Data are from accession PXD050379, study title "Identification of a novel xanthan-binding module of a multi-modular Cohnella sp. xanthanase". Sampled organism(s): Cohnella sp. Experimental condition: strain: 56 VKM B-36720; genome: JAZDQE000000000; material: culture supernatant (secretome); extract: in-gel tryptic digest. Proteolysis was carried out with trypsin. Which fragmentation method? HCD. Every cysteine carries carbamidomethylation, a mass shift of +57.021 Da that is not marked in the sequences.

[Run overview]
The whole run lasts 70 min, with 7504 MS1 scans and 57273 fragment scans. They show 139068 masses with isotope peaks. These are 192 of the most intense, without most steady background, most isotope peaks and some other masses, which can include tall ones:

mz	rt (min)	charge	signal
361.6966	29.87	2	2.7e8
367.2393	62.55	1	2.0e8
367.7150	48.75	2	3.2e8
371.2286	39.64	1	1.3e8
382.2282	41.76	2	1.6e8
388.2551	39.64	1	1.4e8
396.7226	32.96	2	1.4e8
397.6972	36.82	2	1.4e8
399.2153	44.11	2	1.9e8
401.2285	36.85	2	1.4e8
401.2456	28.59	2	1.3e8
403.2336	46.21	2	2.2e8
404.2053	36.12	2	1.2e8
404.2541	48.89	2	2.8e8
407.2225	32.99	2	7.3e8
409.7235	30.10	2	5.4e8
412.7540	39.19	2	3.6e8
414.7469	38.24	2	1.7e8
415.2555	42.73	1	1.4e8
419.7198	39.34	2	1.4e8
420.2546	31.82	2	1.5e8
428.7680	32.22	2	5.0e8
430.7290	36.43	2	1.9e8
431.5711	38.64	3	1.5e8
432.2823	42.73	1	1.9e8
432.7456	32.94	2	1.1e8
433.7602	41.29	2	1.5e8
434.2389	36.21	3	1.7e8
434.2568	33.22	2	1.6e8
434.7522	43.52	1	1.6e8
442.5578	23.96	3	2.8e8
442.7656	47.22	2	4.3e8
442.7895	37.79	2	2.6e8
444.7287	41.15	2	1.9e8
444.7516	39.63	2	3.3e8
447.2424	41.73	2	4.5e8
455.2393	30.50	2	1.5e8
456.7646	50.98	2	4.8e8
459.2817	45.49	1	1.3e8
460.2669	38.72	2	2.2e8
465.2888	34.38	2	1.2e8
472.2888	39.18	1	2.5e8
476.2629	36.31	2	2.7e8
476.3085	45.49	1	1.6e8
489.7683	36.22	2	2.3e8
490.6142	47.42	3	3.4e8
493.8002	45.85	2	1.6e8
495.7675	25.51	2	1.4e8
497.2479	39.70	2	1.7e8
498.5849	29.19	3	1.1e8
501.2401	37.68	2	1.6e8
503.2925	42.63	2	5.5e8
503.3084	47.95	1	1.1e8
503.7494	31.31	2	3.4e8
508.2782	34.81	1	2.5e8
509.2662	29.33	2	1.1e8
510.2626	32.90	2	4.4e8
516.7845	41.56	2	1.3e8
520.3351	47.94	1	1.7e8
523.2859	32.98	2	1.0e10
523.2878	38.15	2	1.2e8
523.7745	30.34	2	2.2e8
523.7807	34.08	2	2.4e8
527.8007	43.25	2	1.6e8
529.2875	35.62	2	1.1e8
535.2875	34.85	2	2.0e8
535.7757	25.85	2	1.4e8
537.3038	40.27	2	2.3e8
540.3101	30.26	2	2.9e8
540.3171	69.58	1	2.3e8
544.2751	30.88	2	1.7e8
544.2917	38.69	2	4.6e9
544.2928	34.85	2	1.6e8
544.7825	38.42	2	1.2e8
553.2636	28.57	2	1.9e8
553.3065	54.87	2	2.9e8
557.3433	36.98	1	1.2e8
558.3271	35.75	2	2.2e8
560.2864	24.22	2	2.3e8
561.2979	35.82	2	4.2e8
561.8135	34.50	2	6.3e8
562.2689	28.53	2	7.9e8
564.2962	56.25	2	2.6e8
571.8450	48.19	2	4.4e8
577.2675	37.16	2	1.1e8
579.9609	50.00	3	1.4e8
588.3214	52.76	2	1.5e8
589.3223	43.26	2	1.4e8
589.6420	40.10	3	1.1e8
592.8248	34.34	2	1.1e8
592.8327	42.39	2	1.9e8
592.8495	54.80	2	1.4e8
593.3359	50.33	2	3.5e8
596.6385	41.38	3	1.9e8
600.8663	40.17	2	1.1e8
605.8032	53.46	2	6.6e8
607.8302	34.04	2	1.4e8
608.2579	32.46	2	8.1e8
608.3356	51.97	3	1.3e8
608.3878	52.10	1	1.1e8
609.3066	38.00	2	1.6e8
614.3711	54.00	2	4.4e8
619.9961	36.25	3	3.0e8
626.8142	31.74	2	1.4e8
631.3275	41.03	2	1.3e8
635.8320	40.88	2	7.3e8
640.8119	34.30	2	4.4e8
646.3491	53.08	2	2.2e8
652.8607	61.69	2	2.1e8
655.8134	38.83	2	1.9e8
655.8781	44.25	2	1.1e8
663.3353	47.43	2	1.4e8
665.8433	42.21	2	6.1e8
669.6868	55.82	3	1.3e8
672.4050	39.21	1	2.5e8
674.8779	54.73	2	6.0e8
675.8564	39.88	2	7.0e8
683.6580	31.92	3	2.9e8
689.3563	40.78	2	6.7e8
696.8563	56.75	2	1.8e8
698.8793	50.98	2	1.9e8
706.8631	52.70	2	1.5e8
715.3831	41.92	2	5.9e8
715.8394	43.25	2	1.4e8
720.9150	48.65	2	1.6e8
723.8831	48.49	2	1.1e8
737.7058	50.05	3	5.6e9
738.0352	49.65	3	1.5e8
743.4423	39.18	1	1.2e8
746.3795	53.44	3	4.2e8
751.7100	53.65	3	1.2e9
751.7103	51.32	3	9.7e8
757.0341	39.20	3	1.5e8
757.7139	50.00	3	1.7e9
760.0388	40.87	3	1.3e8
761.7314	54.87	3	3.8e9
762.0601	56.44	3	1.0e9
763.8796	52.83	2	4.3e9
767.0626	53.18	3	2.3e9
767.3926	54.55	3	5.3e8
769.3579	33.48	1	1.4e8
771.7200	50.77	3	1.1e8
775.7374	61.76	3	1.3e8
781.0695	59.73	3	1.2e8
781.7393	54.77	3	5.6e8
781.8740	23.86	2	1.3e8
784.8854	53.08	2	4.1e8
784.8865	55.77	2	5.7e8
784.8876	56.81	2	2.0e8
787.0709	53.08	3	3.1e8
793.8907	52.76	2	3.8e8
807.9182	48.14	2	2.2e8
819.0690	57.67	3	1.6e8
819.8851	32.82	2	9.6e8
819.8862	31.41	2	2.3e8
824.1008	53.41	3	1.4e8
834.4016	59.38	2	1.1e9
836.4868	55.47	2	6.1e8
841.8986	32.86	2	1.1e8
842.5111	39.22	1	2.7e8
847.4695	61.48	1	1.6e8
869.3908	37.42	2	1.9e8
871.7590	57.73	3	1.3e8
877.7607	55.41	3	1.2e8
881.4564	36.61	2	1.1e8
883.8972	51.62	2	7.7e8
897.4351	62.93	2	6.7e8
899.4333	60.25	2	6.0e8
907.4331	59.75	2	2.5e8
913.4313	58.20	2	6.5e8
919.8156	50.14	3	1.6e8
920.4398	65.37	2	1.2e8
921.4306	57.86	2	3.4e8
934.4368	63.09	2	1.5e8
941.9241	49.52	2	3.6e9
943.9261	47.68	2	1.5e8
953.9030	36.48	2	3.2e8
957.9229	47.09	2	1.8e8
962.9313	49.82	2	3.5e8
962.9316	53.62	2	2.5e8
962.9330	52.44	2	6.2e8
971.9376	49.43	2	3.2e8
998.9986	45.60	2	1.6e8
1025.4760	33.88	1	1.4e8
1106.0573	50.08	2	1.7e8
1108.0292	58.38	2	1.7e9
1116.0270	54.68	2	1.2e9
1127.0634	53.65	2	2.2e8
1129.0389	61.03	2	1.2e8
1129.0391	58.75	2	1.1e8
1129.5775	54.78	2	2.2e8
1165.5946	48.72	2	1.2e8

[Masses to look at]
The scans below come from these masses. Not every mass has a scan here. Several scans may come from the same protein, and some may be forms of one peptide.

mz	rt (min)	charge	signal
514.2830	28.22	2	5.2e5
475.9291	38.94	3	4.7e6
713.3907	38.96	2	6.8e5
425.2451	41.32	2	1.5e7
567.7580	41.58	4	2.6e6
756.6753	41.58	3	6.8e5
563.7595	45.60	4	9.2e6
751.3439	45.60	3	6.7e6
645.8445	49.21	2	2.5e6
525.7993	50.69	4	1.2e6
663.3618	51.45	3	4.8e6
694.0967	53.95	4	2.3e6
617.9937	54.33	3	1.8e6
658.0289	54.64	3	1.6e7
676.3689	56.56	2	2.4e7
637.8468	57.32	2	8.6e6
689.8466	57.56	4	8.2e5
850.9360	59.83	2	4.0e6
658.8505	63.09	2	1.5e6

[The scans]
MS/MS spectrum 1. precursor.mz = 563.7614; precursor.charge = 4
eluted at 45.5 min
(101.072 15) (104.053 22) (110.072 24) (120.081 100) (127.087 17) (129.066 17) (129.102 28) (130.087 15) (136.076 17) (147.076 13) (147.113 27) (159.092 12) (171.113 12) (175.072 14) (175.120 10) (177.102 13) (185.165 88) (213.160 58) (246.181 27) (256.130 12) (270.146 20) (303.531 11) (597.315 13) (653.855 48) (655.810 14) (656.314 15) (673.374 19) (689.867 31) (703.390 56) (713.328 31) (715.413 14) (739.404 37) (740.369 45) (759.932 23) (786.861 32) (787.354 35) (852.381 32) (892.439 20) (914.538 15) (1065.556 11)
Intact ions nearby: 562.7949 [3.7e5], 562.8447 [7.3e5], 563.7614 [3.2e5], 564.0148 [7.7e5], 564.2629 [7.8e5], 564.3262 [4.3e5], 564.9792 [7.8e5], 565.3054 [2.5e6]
Call: AGFSSVMFDGSHHPYEENIK
Assignment confidence: 0.90
Source protein: Class II fructose-1,6-bisphosphate aldolase (fba, A0ABT6TRJ3, Cohnella hashimotonis)
Matched peaks: 101.072 -> a2, 104.053 -> immonium M, 110.072 -> immonium H, 120.081 -> immonium F, 129.066 -> b2, 129.102 -> y1-H2O, 130.087 -> y1-NH3, 136.076 -> immonium Y, 147.113 -> y1, 655.810 -> y11^2, 656.314 -> y11^2+i, 713.328 -> y12^2, 786.861 -> y13^2, 852.381 -> y14^2, 892.439 -> y7

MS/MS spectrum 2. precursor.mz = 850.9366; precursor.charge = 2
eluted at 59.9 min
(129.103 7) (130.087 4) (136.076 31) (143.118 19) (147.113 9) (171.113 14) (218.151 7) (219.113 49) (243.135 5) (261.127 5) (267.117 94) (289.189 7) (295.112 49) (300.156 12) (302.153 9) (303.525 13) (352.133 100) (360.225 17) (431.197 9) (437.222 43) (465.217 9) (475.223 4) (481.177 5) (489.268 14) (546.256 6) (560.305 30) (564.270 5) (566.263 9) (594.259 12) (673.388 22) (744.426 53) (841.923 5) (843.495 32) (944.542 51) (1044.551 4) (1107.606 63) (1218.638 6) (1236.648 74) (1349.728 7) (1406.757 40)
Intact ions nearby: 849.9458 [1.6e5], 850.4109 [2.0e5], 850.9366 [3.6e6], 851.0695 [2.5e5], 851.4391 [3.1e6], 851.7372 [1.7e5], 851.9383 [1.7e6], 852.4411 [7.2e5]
Call: YMGIEYTVAIAEAAAK
Assignment confidence: 0.99
Source protein: Class II fructose-1,6-bisphosphate aldolase (fba, A0ABT6TRJ3, Cohnella hashimotonis)
Matched peaks: 129.103 -> y1-H2O, 130.087 -> y1-NH3, 136.076 -> immonium Y, 143.118 -> internal GI-CO, 147.113 -> y1, 171.113 -> internal GI, 218.151 -> y2, 243.135 -> internal IE, 267.117 -> a2, 289.189 -> y3, 295.112 -> b2, 300.156 -> internal GIE, 302.153 -> internal MGI, 352.133 -> b3, 360.225 -> y4, 431.197 -> internal MGIE, 437.222 -> a4, 465.217 -> b4, 489.268 -> y5, 560.305 -> y6, 566.263 -> a5, 594.259 -> b5, 673.388 -> y7, 744.426 -> y8, 841.923 -> precursor-H2O^2, 843.495 -> y9, 944.542 -> y10, 1107.606 -> y11, 1218.638 -> y12-H2O, 1236.648 -> y12, 1349.728 -> y13, 1406.757 -> y14

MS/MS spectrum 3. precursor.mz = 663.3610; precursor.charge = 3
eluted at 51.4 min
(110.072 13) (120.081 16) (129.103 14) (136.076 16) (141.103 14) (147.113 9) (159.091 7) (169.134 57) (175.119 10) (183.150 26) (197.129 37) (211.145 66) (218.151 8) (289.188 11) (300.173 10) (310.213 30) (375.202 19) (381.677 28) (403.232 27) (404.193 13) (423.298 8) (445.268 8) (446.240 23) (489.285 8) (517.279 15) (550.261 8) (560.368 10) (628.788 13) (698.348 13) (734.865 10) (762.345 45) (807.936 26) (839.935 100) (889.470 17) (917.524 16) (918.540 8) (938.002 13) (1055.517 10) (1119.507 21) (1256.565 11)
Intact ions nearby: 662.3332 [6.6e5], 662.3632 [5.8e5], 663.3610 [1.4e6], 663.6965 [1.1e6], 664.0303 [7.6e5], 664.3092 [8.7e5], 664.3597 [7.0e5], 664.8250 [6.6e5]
Call: IPVPIVLHGGSGVPDDM[Oxidation]IR
Assignment confidence: 0.99
Source protein: Class II fructose-1,6-bisphosphate aldolase (fba, A0ABT6TRJ3, Cohnella hashimotonis)
Matched peaks: 110.072 -> immonium H, 169.134 -> internal PV-CO, 175.119 -> y1, 183.150 -> a2, 197.129 -> internal PV, 211.145 -> b2, 310.213 -> b3, 381.677 -> y6^2, 423.298 -> internal PIVL, 550.261 -> y4, 628.788 -> y12^2, 698.348 -> y6-CH4SO, 734.865 -> y14^2, 762.345 -> y6, 807.936 -> y16-CH4SO^2, 839.935 -> y16^2, 889.470 -> y17^2, 938.002 -> y18^2, 1055.517 -> y11-CH4SO, 1119.507 -> y11, 1256.565 -> y12

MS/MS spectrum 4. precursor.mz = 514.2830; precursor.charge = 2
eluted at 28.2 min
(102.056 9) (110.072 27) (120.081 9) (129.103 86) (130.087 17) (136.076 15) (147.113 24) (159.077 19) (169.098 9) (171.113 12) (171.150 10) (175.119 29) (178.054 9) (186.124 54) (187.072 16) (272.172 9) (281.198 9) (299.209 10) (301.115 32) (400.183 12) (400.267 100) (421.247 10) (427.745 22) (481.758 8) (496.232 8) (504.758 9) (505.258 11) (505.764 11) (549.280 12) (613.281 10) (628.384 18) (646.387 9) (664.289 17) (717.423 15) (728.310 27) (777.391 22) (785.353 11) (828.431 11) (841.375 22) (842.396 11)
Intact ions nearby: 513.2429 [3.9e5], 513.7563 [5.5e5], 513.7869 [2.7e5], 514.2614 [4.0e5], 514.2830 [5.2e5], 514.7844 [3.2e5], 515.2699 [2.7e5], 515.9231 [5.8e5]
Call: DANVIDPRK
Assignment confidence: 0.70
Source protein: Class II fructose-1,6-bisphosphate aldolase (fba, A0ABT6TRJ3, Cohnella hashimotonis), if the peptide is right
Matched peaks: 129.103 -> y1-H2O, 130.087 -> y1-NH3, 147.113 -> y1, 159.077 -> a2, 187.072 -> b2, 301.115 -> b3, 400.183 -> b4, 400.267 -> y3, 421.247 -> y7^2, 505.764 -> precursor-NH3^2, 628.384 -> y5

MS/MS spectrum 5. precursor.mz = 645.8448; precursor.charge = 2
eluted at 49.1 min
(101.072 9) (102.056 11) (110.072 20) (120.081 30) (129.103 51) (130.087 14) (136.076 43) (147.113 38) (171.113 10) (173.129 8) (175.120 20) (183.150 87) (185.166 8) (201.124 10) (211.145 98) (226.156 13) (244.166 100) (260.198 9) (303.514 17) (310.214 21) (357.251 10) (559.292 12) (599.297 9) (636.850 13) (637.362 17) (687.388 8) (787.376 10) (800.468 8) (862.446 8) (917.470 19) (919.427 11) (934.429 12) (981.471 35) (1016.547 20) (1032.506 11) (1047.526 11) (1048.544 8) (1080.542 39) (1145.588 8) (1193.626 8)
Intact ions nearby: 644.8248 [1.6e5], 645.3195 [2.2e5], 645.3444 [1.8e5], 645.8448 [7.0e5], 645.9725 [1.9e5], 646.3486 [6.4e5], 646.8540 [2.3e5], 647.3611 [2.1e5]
Call: PLVSM[Oxidation]NEFLPK
Assignment confidence: 0.99
Source protein: Class II fructose-1,6-bisphosphate aldolase (fba, A0ABT6TRJ3, Cohnella hashimotonis)
Matched peaks: 102.056 -> immonium E, 120.081 -> immonium F, 129.103 -> y1-H2O, 130.087 -> y1-NH3, 147.113 -> y1, 183.150 -> a2, 211.145 -> b2, 226.156 -> y2-H2O, 244.166 -> y2, 310.214 -> b3, 357.251 -> y3, 787.376 -> b7, 917.470 -> y8-CH4SO, 934.429 -> b8, 981.471 -> y8, 1016.547 -> y9-CH4SO, 1047.526 -> b9, 1080.542 -> y9, 1193.626 -> y10

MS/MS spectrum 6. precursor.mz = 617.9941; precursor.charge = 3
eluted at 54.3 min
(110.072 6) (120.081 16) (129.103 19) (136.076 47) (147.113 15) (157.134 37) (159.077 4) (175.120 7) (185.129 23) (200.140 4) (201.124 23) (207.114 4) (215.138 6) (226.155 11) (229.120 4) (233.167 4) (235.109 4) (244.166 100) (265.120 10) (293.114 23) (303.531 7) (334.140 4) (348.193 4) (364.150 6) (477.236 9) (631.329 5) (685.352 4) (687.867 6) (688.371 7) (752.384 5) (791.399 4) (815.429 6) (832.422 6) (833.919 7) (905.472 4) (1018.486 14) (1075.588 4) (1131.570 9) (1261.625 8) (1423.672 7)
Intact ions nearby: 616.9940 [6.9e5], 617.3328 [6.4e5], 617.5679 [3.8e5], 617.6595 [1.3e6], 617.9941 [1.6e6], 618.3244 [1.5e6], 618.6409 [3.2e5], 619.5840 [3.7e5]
Call: LAYEIGEFLDNKVDPK picked at isotope +1
Assignment confidence: 0.99
Source protein: DUF3243 domain-containing protein (KB449_14300, A0ABT6TH34, Cohnella hashimotonis)
Matched peaks: 120.081 -> immonium F, 129.103 -> y1-H2O, 136.076 -> immonium Y, 147.113 -> y1, 157.134 -> a2, 185.129 -> b2, 201.124 -> internal LD-CO, 207.114 -> internal AY-CO, 226.155 -> y2-H2O, 229.120 -> internal LD, 235.109 -> internal AY, 244.166 -> y2, 265.120 -> internal YE-CO, 293.114 -> internal YE, 334.140 -> internal GEF, 348.193 -> b3, 364.150 -> internal AYE, 477.236 -> b4, 631.329 -> y11^2, 687.867 -> y12^2, 688.371 -> y12^2+i, 752.384 -> y13^2, 815.429 -> y7, 833.919 -> y14^2, 1075.588 -> y9

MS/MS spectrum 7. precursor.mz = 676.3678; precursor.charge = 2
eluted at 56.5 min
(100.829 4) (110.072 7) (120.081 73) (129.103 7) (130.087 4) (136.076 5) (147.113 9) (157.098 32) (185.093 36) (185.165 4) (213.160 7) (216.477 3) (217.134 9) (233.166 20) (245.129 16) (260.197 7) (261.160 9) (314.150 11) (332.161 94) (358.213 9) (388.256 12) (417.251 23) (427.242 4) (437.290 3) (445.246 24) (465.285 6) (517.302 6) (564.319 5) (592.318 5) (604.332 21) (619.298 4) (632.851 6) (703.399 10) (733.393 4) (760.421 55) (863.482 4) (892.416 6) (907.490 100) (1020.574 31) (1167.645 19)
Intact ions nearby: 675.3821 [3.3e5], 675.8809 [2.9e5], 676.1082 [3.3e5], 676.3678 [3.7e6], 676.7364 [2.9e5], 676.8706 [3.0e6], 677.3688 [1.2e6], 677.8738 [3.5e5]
Call: SPFIFGVSEGALK
Assignment confidence: 0.99
Source protein: Class II fructose-1,6-bisphosphate aldolase (fba, A0ABT6TRJ3, Cohnella hashimotonis)
Matched peaks: 120.081 -> immonium F, 129.103 -> y1-H2O, 130.087 -> y1-NH3, 147.113 -> y1, 157.098 -> a2, 185.093 -> b2, 217.134 -> internal PF-CO, 233.166 -> internal FI-CO, 245.129 -> internal PF, 260.197 -> y2, 261.160 -> internal FI, 314.150 -> b3-H2O, 332.161 -> b3, 358.213 -> internal PFI, 388.256 -> y4, 417.251 -> a4, 445.246 -> b4, 517.302 -> y5, 564.319 -> a5, 592.318 -> b5, 604.332 -> y6, 632.851 -> y12^2, 703.399 -> y7, 760.421 -> y8, 907.490 -> y9, 1020.574 -> y10, 1167.645 -> y11

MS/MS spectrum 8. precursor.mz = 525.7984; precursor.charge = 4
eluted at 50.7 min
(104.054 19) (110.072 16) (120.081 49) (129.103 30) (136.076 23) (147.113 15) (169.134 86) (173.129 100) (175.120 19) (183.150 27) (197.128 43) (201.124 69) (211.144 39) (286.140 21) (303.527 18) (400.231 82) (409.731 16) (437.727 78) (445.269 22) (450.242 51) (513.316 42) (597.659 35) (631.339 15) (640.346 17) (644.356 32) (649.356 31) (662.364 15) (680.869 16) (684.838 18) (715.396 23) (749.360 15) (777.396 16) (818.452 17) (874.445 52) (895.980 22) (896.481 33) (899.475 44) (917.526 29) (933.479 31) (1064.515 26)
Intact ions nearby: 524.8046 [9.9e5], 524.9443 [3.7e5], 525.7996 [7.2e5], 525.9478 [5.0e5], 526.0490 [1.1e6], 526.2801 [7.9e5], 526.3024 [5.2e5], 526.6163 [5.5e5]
Against scan 3, this peptide measures about 112.10 Da heavier. Recurring here: that scan's b2. Shifted by that mass, divided by the ion's charge: scan 3's y4 to 662.364 (y5 here), y6 to 874.445 (y7 here), y6^2 to 437.727 (y7^2 here), y12^2 to 684.838 (y13^2 here), y16^2 to 895.980 (y17^2 here).
Call: IPVPIVLHGGSGVPDDMIRK
Assignment confidence: 0.90
Source protein: Class II fructose-1,6-bisphosphate aldolase (fba, A0ABT6TRJ3, Cohnella hashimotonis)
Matched peaks: 104.054 -> immonium M, 110.072 -> immonium H, 129.103 -> y1-H2O, 147.113 -> y1, 183.150 -> a2, 211.144 -> b2, 437.727 -> y7^2, 597.659 -> y17^3, 644.356 -> y5-H2O, 662.364 -> y5, 684.838 -> y13^2, 777.396 -> y6, 874.445 -> y7, 895.980 -> y17^2, 896.481 -> y17^2+i, 899.475 -> b18^2

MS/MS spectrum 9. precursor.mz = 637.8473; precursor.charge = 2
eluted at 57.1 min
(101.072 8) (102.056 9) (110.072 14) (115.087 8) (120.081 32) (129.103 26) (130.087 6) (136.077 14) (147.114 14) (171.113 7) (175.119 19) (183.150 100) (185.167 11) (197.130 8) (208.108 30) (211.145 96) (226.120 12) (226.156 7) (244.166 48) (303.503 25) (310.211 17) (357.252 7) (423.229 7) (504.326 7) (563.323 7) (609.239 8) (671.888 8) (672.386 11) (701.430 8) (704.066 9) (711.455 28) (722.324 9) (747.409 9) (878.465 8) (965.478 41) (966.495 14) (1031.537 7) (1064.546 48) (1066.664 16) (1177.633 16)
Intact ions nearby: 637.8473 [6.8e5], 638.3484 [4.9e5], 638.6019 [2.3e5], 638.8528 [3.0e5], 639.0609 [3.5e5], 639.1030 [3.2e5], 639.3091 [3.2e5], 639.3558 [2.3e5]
Relative to scan 5, the neutral mass is about 15.99 Da lighter. The peaks in common include scan 5's b2, b3, y1, y2 and y3. Moved by the same mass: scan 5's b9 to 1031.537, y8 to 965.478, y9 to 1064.546, y10 to 1177.633.
Call: PLVSMNEFLPK
Assignment confidence: 0.99
Source protein: Class II fructose-1,6-bisphosphate aldolase (fba, A0ABT6TRJ3, Cohnella hashimotonis)
Matched peaks: 102.056 -> immonium E, 120.081 -> immonium F, 129.103 -> y1-H2O, 130.087 -> y1-NH3, 147.114 -> y1, 183.150 -> a2, 211.145 -> b2, 226.156 -> y2-H2O, 244.166 -> y2, 310.211 -> b3, 357.252 -> y3, 504.326 -> y4, 747.409 -> y6, 965.478 -> y8, 1031.537 -> b9, 1064.546 -> y9, 1177.633 -> y10

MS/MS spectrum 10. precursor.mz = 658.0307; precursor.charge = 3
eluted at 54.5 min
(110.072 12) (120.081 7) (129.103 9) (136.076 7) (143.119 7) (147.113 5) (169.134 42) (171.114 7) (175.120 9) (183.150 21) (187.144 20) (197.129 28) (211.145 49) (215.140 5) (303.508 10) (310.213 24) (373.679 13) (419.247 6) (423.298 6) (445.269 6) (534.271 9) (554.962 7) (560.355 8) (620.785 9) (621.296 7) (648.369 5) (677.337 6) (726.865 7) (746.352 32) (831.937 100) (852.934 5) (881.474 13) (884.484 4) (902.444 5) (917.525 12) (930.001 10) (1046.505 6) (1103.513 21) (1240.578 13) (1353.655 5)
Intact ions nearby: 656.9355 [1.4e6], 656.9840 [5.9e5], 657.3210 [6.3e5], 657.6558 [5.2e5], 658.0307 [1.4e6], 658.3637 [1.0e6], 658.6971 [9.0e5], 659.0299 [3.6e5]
Relative to scan 3, the neutral mass is about 15.99 Da lighter. The peaks in common include that scan's b2, b3 and y1. Moved by the same mass, divided by the ion's charge: scan 3's y4 to 534.271, y6 to 746.352, y6^2 to 373.679, y11 to 1103.513, y12 to 1240.578.
Call: IPVPIVLHGGSGVPDDMIR
Assignment confidence: 0.99
Source protein: Class II fructose-1,6-bisphosphate aldolase (fba, A0ABT6TRJ3, Cohnella hashimotonis)
Matched peaks: 110.072 -> immonium H, 169.134 -> internal PV-CO, 175.120 -> y1, 183.150 -> a2, 197.129 -> internal PV, 211.145 -> b2, 310.213 -> b3, 373.679 -> y6^2, 419.247 -> y3, 423.298 -> internal PIVL, 534.271 -> y4, 554.962 -> y16^3, 560.355 -> internal PIVLH, 620.785 -> y12^2, 677.337 -> y13^2, 726.865 -> y14^2, 746.352 -> y6, 831.937 -> y16^2, 881.474 -> y17^2, 902.444 -> y8, 930.001 -> y18^2, 1046.505 -> y10, 1103.513 -> y11, 1240.578 -> y12, 1353.655 -> y13

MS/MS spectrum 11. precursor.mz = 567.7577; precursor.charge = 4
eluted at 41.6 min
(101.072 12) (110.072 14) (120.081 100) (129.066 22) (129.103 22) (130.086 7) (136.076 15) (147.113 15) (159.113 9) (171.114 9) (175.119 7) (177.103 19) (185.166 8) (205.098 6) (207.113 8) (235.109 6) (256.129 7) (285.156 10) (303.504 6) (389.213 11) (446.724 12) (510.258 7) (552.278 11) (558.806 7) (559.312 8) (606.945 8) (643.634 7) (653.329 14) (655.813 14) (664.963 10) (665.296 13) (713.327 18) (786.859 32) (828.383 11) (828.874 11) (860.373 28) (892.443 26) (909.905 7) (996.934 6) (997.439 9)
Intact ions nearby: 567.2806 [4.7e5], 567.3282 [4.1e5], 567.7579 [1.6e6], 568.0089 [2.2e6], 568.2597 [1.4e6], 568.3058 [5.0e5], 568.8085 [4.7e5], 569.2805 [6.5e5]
Relative to scan 1, the neutral mass is about 15.99 Da heavier. The peaks in common include that scan's b2, y1, y7, y11^2, y12^2 and y13^2. Shifted by that mass, divided by the ion's charge: scan 1's y14^2 to 860.373.
Call: AGFSSVM[Oxidation]FDGSHHPYEENIK
Assignment confidence: 0.90
Source protein: Class II fructose-1,6-bisphosphate aldolase (fba, A0ABT6TRJ3, Cohnella hashimotonis)
Matched peaks: 101.072 -> a2, 110.072 -> immonium H, 120.081 -> immonium F, 129.066 -> b2, 129.103 -> y1-H2O, 130.086 -> y1-NH3, 136.076 -> immonium Y, 147.113 -> y1, 177.103 -> internal GF-CO, 205.098 -> internal GF, 207.113 -> internal FS-CO, 235.109 -> internal FS, 446.724 -> y7^2, 606.945 -> y15^3, 655.813 -> y11^2, 664.963 -> y17^3, 665.296 -> y17^3+i, 713.327 -> y12^2, 786.859 -> y13^2, 828.383 -> y14-CH4SO^2, 860.373 -> y14^2, 892.443 -> y7, 909.905 -> y15^2, 996.934 -> y17^2, 997.439 -> y17^2+i

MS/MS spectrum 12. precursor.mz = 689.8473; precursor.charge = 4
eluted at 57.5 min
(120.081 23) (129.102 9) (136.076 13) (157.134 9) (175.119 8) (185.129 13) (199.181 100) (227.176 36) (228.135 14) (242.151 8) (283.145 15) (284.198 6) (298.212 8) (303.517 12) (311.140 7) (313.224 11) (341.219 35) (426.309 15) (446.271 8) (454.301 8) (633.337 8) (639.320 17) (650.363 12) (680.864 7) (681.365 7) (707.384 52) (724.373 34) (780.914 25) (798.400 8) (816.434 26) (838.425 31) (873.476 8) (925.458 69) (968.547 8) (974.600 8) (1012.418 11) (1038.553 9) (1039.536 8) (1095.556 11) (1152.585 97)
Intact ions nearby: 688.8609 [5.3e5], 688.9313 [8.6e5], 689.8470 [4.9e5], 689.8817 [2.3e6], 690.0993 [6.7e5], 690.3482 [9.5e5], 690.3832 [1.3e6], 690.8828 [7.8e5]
Call: FYEETGVDALAIAVGTAHGMYKGEVK
Assignment confidence: 0.60
Source protein: Class II fructose-1,6-bisphosphate aldolase (fba, A0ABT6TRJ3, Cohnella hashimotonis), if the peptide is right
Matched peaks: 120.081 -> immonium F, 129.102 -> y1-H2O, 136.076 -> immonium Y, 228.135 -> internal AVG, 283.145 -> a2, 284.198 -> internal IAV, 298.212 -> internal LAI, 311.140 -> b2, 341.219 -> internal IAVG, 639.320 -> y12^2, 724.373 -> y14^2, 780.914 -> y15^2, 816.434 -> y16^2, 1012.418 -> b9

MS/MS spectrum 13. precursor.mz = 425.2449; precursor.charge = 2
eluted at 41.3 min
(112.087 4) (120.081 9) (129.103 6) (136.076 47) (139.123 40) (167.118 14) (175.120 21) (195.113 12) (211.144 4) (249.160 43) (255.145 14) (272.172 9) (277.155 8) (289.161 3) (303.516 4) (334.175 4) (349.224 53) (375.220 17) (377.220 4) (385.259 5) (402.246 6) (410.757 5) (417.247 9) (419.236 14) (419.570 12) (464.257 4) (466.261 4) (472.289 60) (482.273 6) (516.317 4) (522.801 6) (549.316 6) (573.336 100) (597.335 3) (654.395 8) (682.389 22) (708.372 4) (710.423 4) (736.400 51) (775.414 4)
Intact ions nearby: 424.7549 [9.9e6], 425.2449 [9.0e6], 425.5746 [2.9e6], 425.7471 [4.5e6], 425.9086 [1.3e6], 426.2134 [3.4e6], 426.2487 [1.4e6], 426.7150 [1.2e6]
Call: YIGVIER
Assignment confidence: 0.25
Alternatives: YLGVIER [0.25]
These differ only by I and L, which have the same mass.
Source protein: Beta-galactosidase (DFP98_122122, A0A3D9ISS0, Cohnella phaseoli), if the peptide is right
Matched peaks for the leading candidate: 112.087 -> immonium R-NH3, 136.076 -> immonium Y, 175.120 -> y1, 249.160 -> a2, 277.155 -> b2, 334.175 -> b3, 417.247 -> y3, 516.317 -> y4, 573.336 -> y5

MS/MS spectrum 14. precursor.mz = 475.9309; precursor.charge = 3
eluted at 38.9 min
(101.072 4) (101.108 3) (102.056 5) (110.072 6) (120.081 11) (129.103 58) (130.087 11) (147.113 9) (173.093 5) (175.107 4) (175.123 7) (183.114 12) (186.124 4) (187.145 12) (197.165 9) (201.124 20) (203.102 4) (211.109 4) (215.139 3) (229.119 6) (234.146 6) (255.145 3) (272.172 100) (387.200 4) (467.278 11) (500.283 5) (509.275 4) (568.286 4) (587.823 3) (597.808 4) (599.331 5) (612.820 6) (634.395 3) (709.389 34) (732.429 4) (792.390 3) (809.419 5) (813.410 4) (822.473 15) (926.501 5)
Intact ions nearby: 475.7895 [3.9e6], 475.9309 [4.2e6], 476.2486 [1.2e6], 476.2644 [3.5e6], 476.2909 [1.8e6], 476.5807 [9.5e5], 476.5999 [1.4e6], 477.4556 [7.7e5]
Call: EVLGKDANVIDPR
Assignment confidence: 0.90
Source protein: Class II fructose-1,6-bisphosphate aldolase (fba, A0ABT6TRJ3, Cohnella hashimotonis)
Matched peaks: 101.108 -> immonium K, 102.056 -> a1, 201.124 -> a2, 211.109 -> b2-H2O, 229.119 -> b2, 255.145 -> y2-NH3, 272.172 -> y2, 387.200 -> y3, 500.283 -> y4, 599.331 -> y11^2, 809.419 -> b8-H2O, 926.501 -> b9

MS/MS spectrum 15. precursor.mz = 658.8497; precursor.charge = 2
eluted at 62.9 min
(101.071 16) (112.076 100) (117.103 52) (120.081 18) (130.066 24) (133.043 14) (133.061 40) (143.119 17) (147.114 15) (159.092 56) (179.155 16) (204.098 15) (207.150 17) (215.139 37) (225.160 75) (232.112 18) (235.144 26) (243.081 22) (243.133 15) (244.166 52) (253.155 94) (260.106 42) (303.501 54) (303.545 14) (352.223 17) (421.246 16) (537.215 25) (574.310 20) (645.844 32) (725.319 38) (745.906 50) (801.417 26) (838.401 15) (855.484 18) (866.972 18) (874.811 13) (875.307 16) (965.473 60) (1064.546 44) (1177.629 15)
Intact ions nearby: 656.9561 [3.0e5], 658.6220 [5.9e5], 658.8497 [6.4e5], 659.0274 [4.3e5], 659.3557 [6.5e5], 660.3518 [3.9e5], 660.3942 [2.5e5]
Compared with scan 9, this peptide measures about 42.00 Da heavier. Recurring here: that scan's y1, y2, y8, y9 and y10. Shifted by that mass: scan 9's b2 to 253.155, b3 to 352.223.
Call: [Acetyl]-PLVSMNEFLPK
Assignment confidence: 0.98
Source protein: Class II fructose-1,6-bisphosphate aldolase (fba, A0ABT6TRJ3, Cohnella hashimotonis)
Matched peaks: 112.076 -> a1, 120.081 -> immonium F, 147.114 -> y1, 225.160 -> a2, 235.144 -> b2-H2O, 244.166 -> y2, 253.155 -> b2, 352.223 -> b3, 421.246 -> b4-H2O, 965.473 -> y8, 1064.546 -> y9, 1177.629 -> y10

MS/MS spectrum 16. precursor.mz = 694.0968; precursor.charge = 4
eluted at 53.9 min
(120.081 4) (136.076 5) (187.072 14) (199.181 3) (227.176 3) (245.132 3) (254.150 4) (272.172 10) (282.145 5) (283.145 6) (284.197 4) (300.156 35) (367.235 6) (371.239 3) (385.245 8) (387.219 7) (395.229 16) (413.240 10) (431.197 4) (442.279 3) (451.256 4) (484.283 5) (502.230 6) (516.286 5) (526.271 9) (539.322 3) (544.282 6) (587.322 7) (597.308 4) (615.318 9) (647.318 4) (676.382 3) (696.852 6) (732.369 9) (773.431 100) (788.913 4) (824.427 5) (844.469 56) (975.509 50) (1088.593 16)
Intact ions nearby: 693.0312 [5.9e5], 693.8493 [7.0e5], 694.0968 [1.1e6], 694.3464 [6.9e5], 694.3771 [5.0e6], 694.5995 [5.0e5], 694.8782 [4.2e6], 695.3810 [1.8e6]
Call: FYEETGVDALAIAVGTAHGM[Oxidation]YKGEVK picked at isotope +1
Assignment confidence: 0.60
Source protein: Class II fructose-1,6-bisphosphate aldolase (fba, A0ABT6TRJ3, Cohnella hashimotonis), if the peptide is right
Matched peaks: 120.081 -> immonium F, 136.076 -> immonium Y, 283.145 -> a2, 526.271 -> y15^3, 615.318 -> y12-CH4SO^2, 647.318 -> y12^2, 696.852 -> y13^2, 732.369 -> y14^2, 788.913 -> y15^2, 824.427 -> y16^2

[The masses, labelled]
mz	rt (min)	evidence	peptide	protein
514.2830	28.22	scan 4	DANVIDPRK (uncertain)	fba, if the peptide is right
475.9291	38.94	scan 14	EVLGKDANVIDPR	fba
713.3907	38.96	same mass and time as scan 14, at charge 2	EVLGKDANVIDPR	fba
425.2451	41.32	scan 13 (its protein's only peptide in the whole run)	YIGVIER (only a guess)	Beta-galactosidase (A0A3D9ISS0), if the peptide is right (rests on one peptide)
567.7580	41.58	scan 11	AGFSSVM[Oxidation]FDGSHHPYEENIK	fba
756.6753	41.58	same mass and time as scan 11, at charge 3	AGFSSVM[Oxidation]FDGSHHPYEENIK	fba
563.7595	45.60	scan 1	AGFSSVMFDGSHHPYEENIK	fba
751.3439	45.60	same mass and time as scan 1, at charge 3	AGFSSVMFDGSHHPYEENIK	fba
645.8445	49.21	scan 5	PLVSM[Oxidation]NEFLPK	fba
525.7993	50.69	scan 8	IPVPIVLHGGSGVPDDMIRK	fba
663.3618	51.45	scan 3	IPVPIVLHGGSGVPDDM[Oxidation]IR	fba
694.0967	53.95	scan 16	FYEETGVDALAIAVGTAHGM[Oxidation]YKGEVK picked at isotope +1 (uncertain)	fba, if the peptide is right
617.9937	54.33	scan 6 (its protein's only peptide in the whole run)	LAYEIGEFLDNKVDPK picked at isotope +1	DUF3243 domain-containing protein (A0ABT6TH34) (rests on one peptide)
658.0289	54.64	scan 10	IPVPIVLHGGSGVPDDMIR	fba
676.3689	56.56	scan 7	SPFIFGVSEGALK	fba
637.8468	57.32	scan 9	PLVSMNEFLPK	fba
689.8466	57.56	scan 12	FYEETGVDALAIAVGTAHGMYKGEVK (uncertain)	fba, if the peptide is right
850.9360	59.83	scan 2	YMGIEYTVAIAEAAAK	fba
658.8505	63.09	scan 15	[Acetyl]-PLVSMNEFLPK	fba

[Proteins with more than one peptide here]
- Scans 1, 2, 3, 5, 7, 8, 9, 10, 11, 14 and 15: 7 peptides of Class II fructose-1,6-bisphosphate aldolase (fba, A0ABT6TRJ3, Cohnella hashimotonis). These scans cover residues 2-12, 43-71, 96-115, 201-220 and 245-257 of its 284 residues. Scans 4, 12 and 16 may belong here too.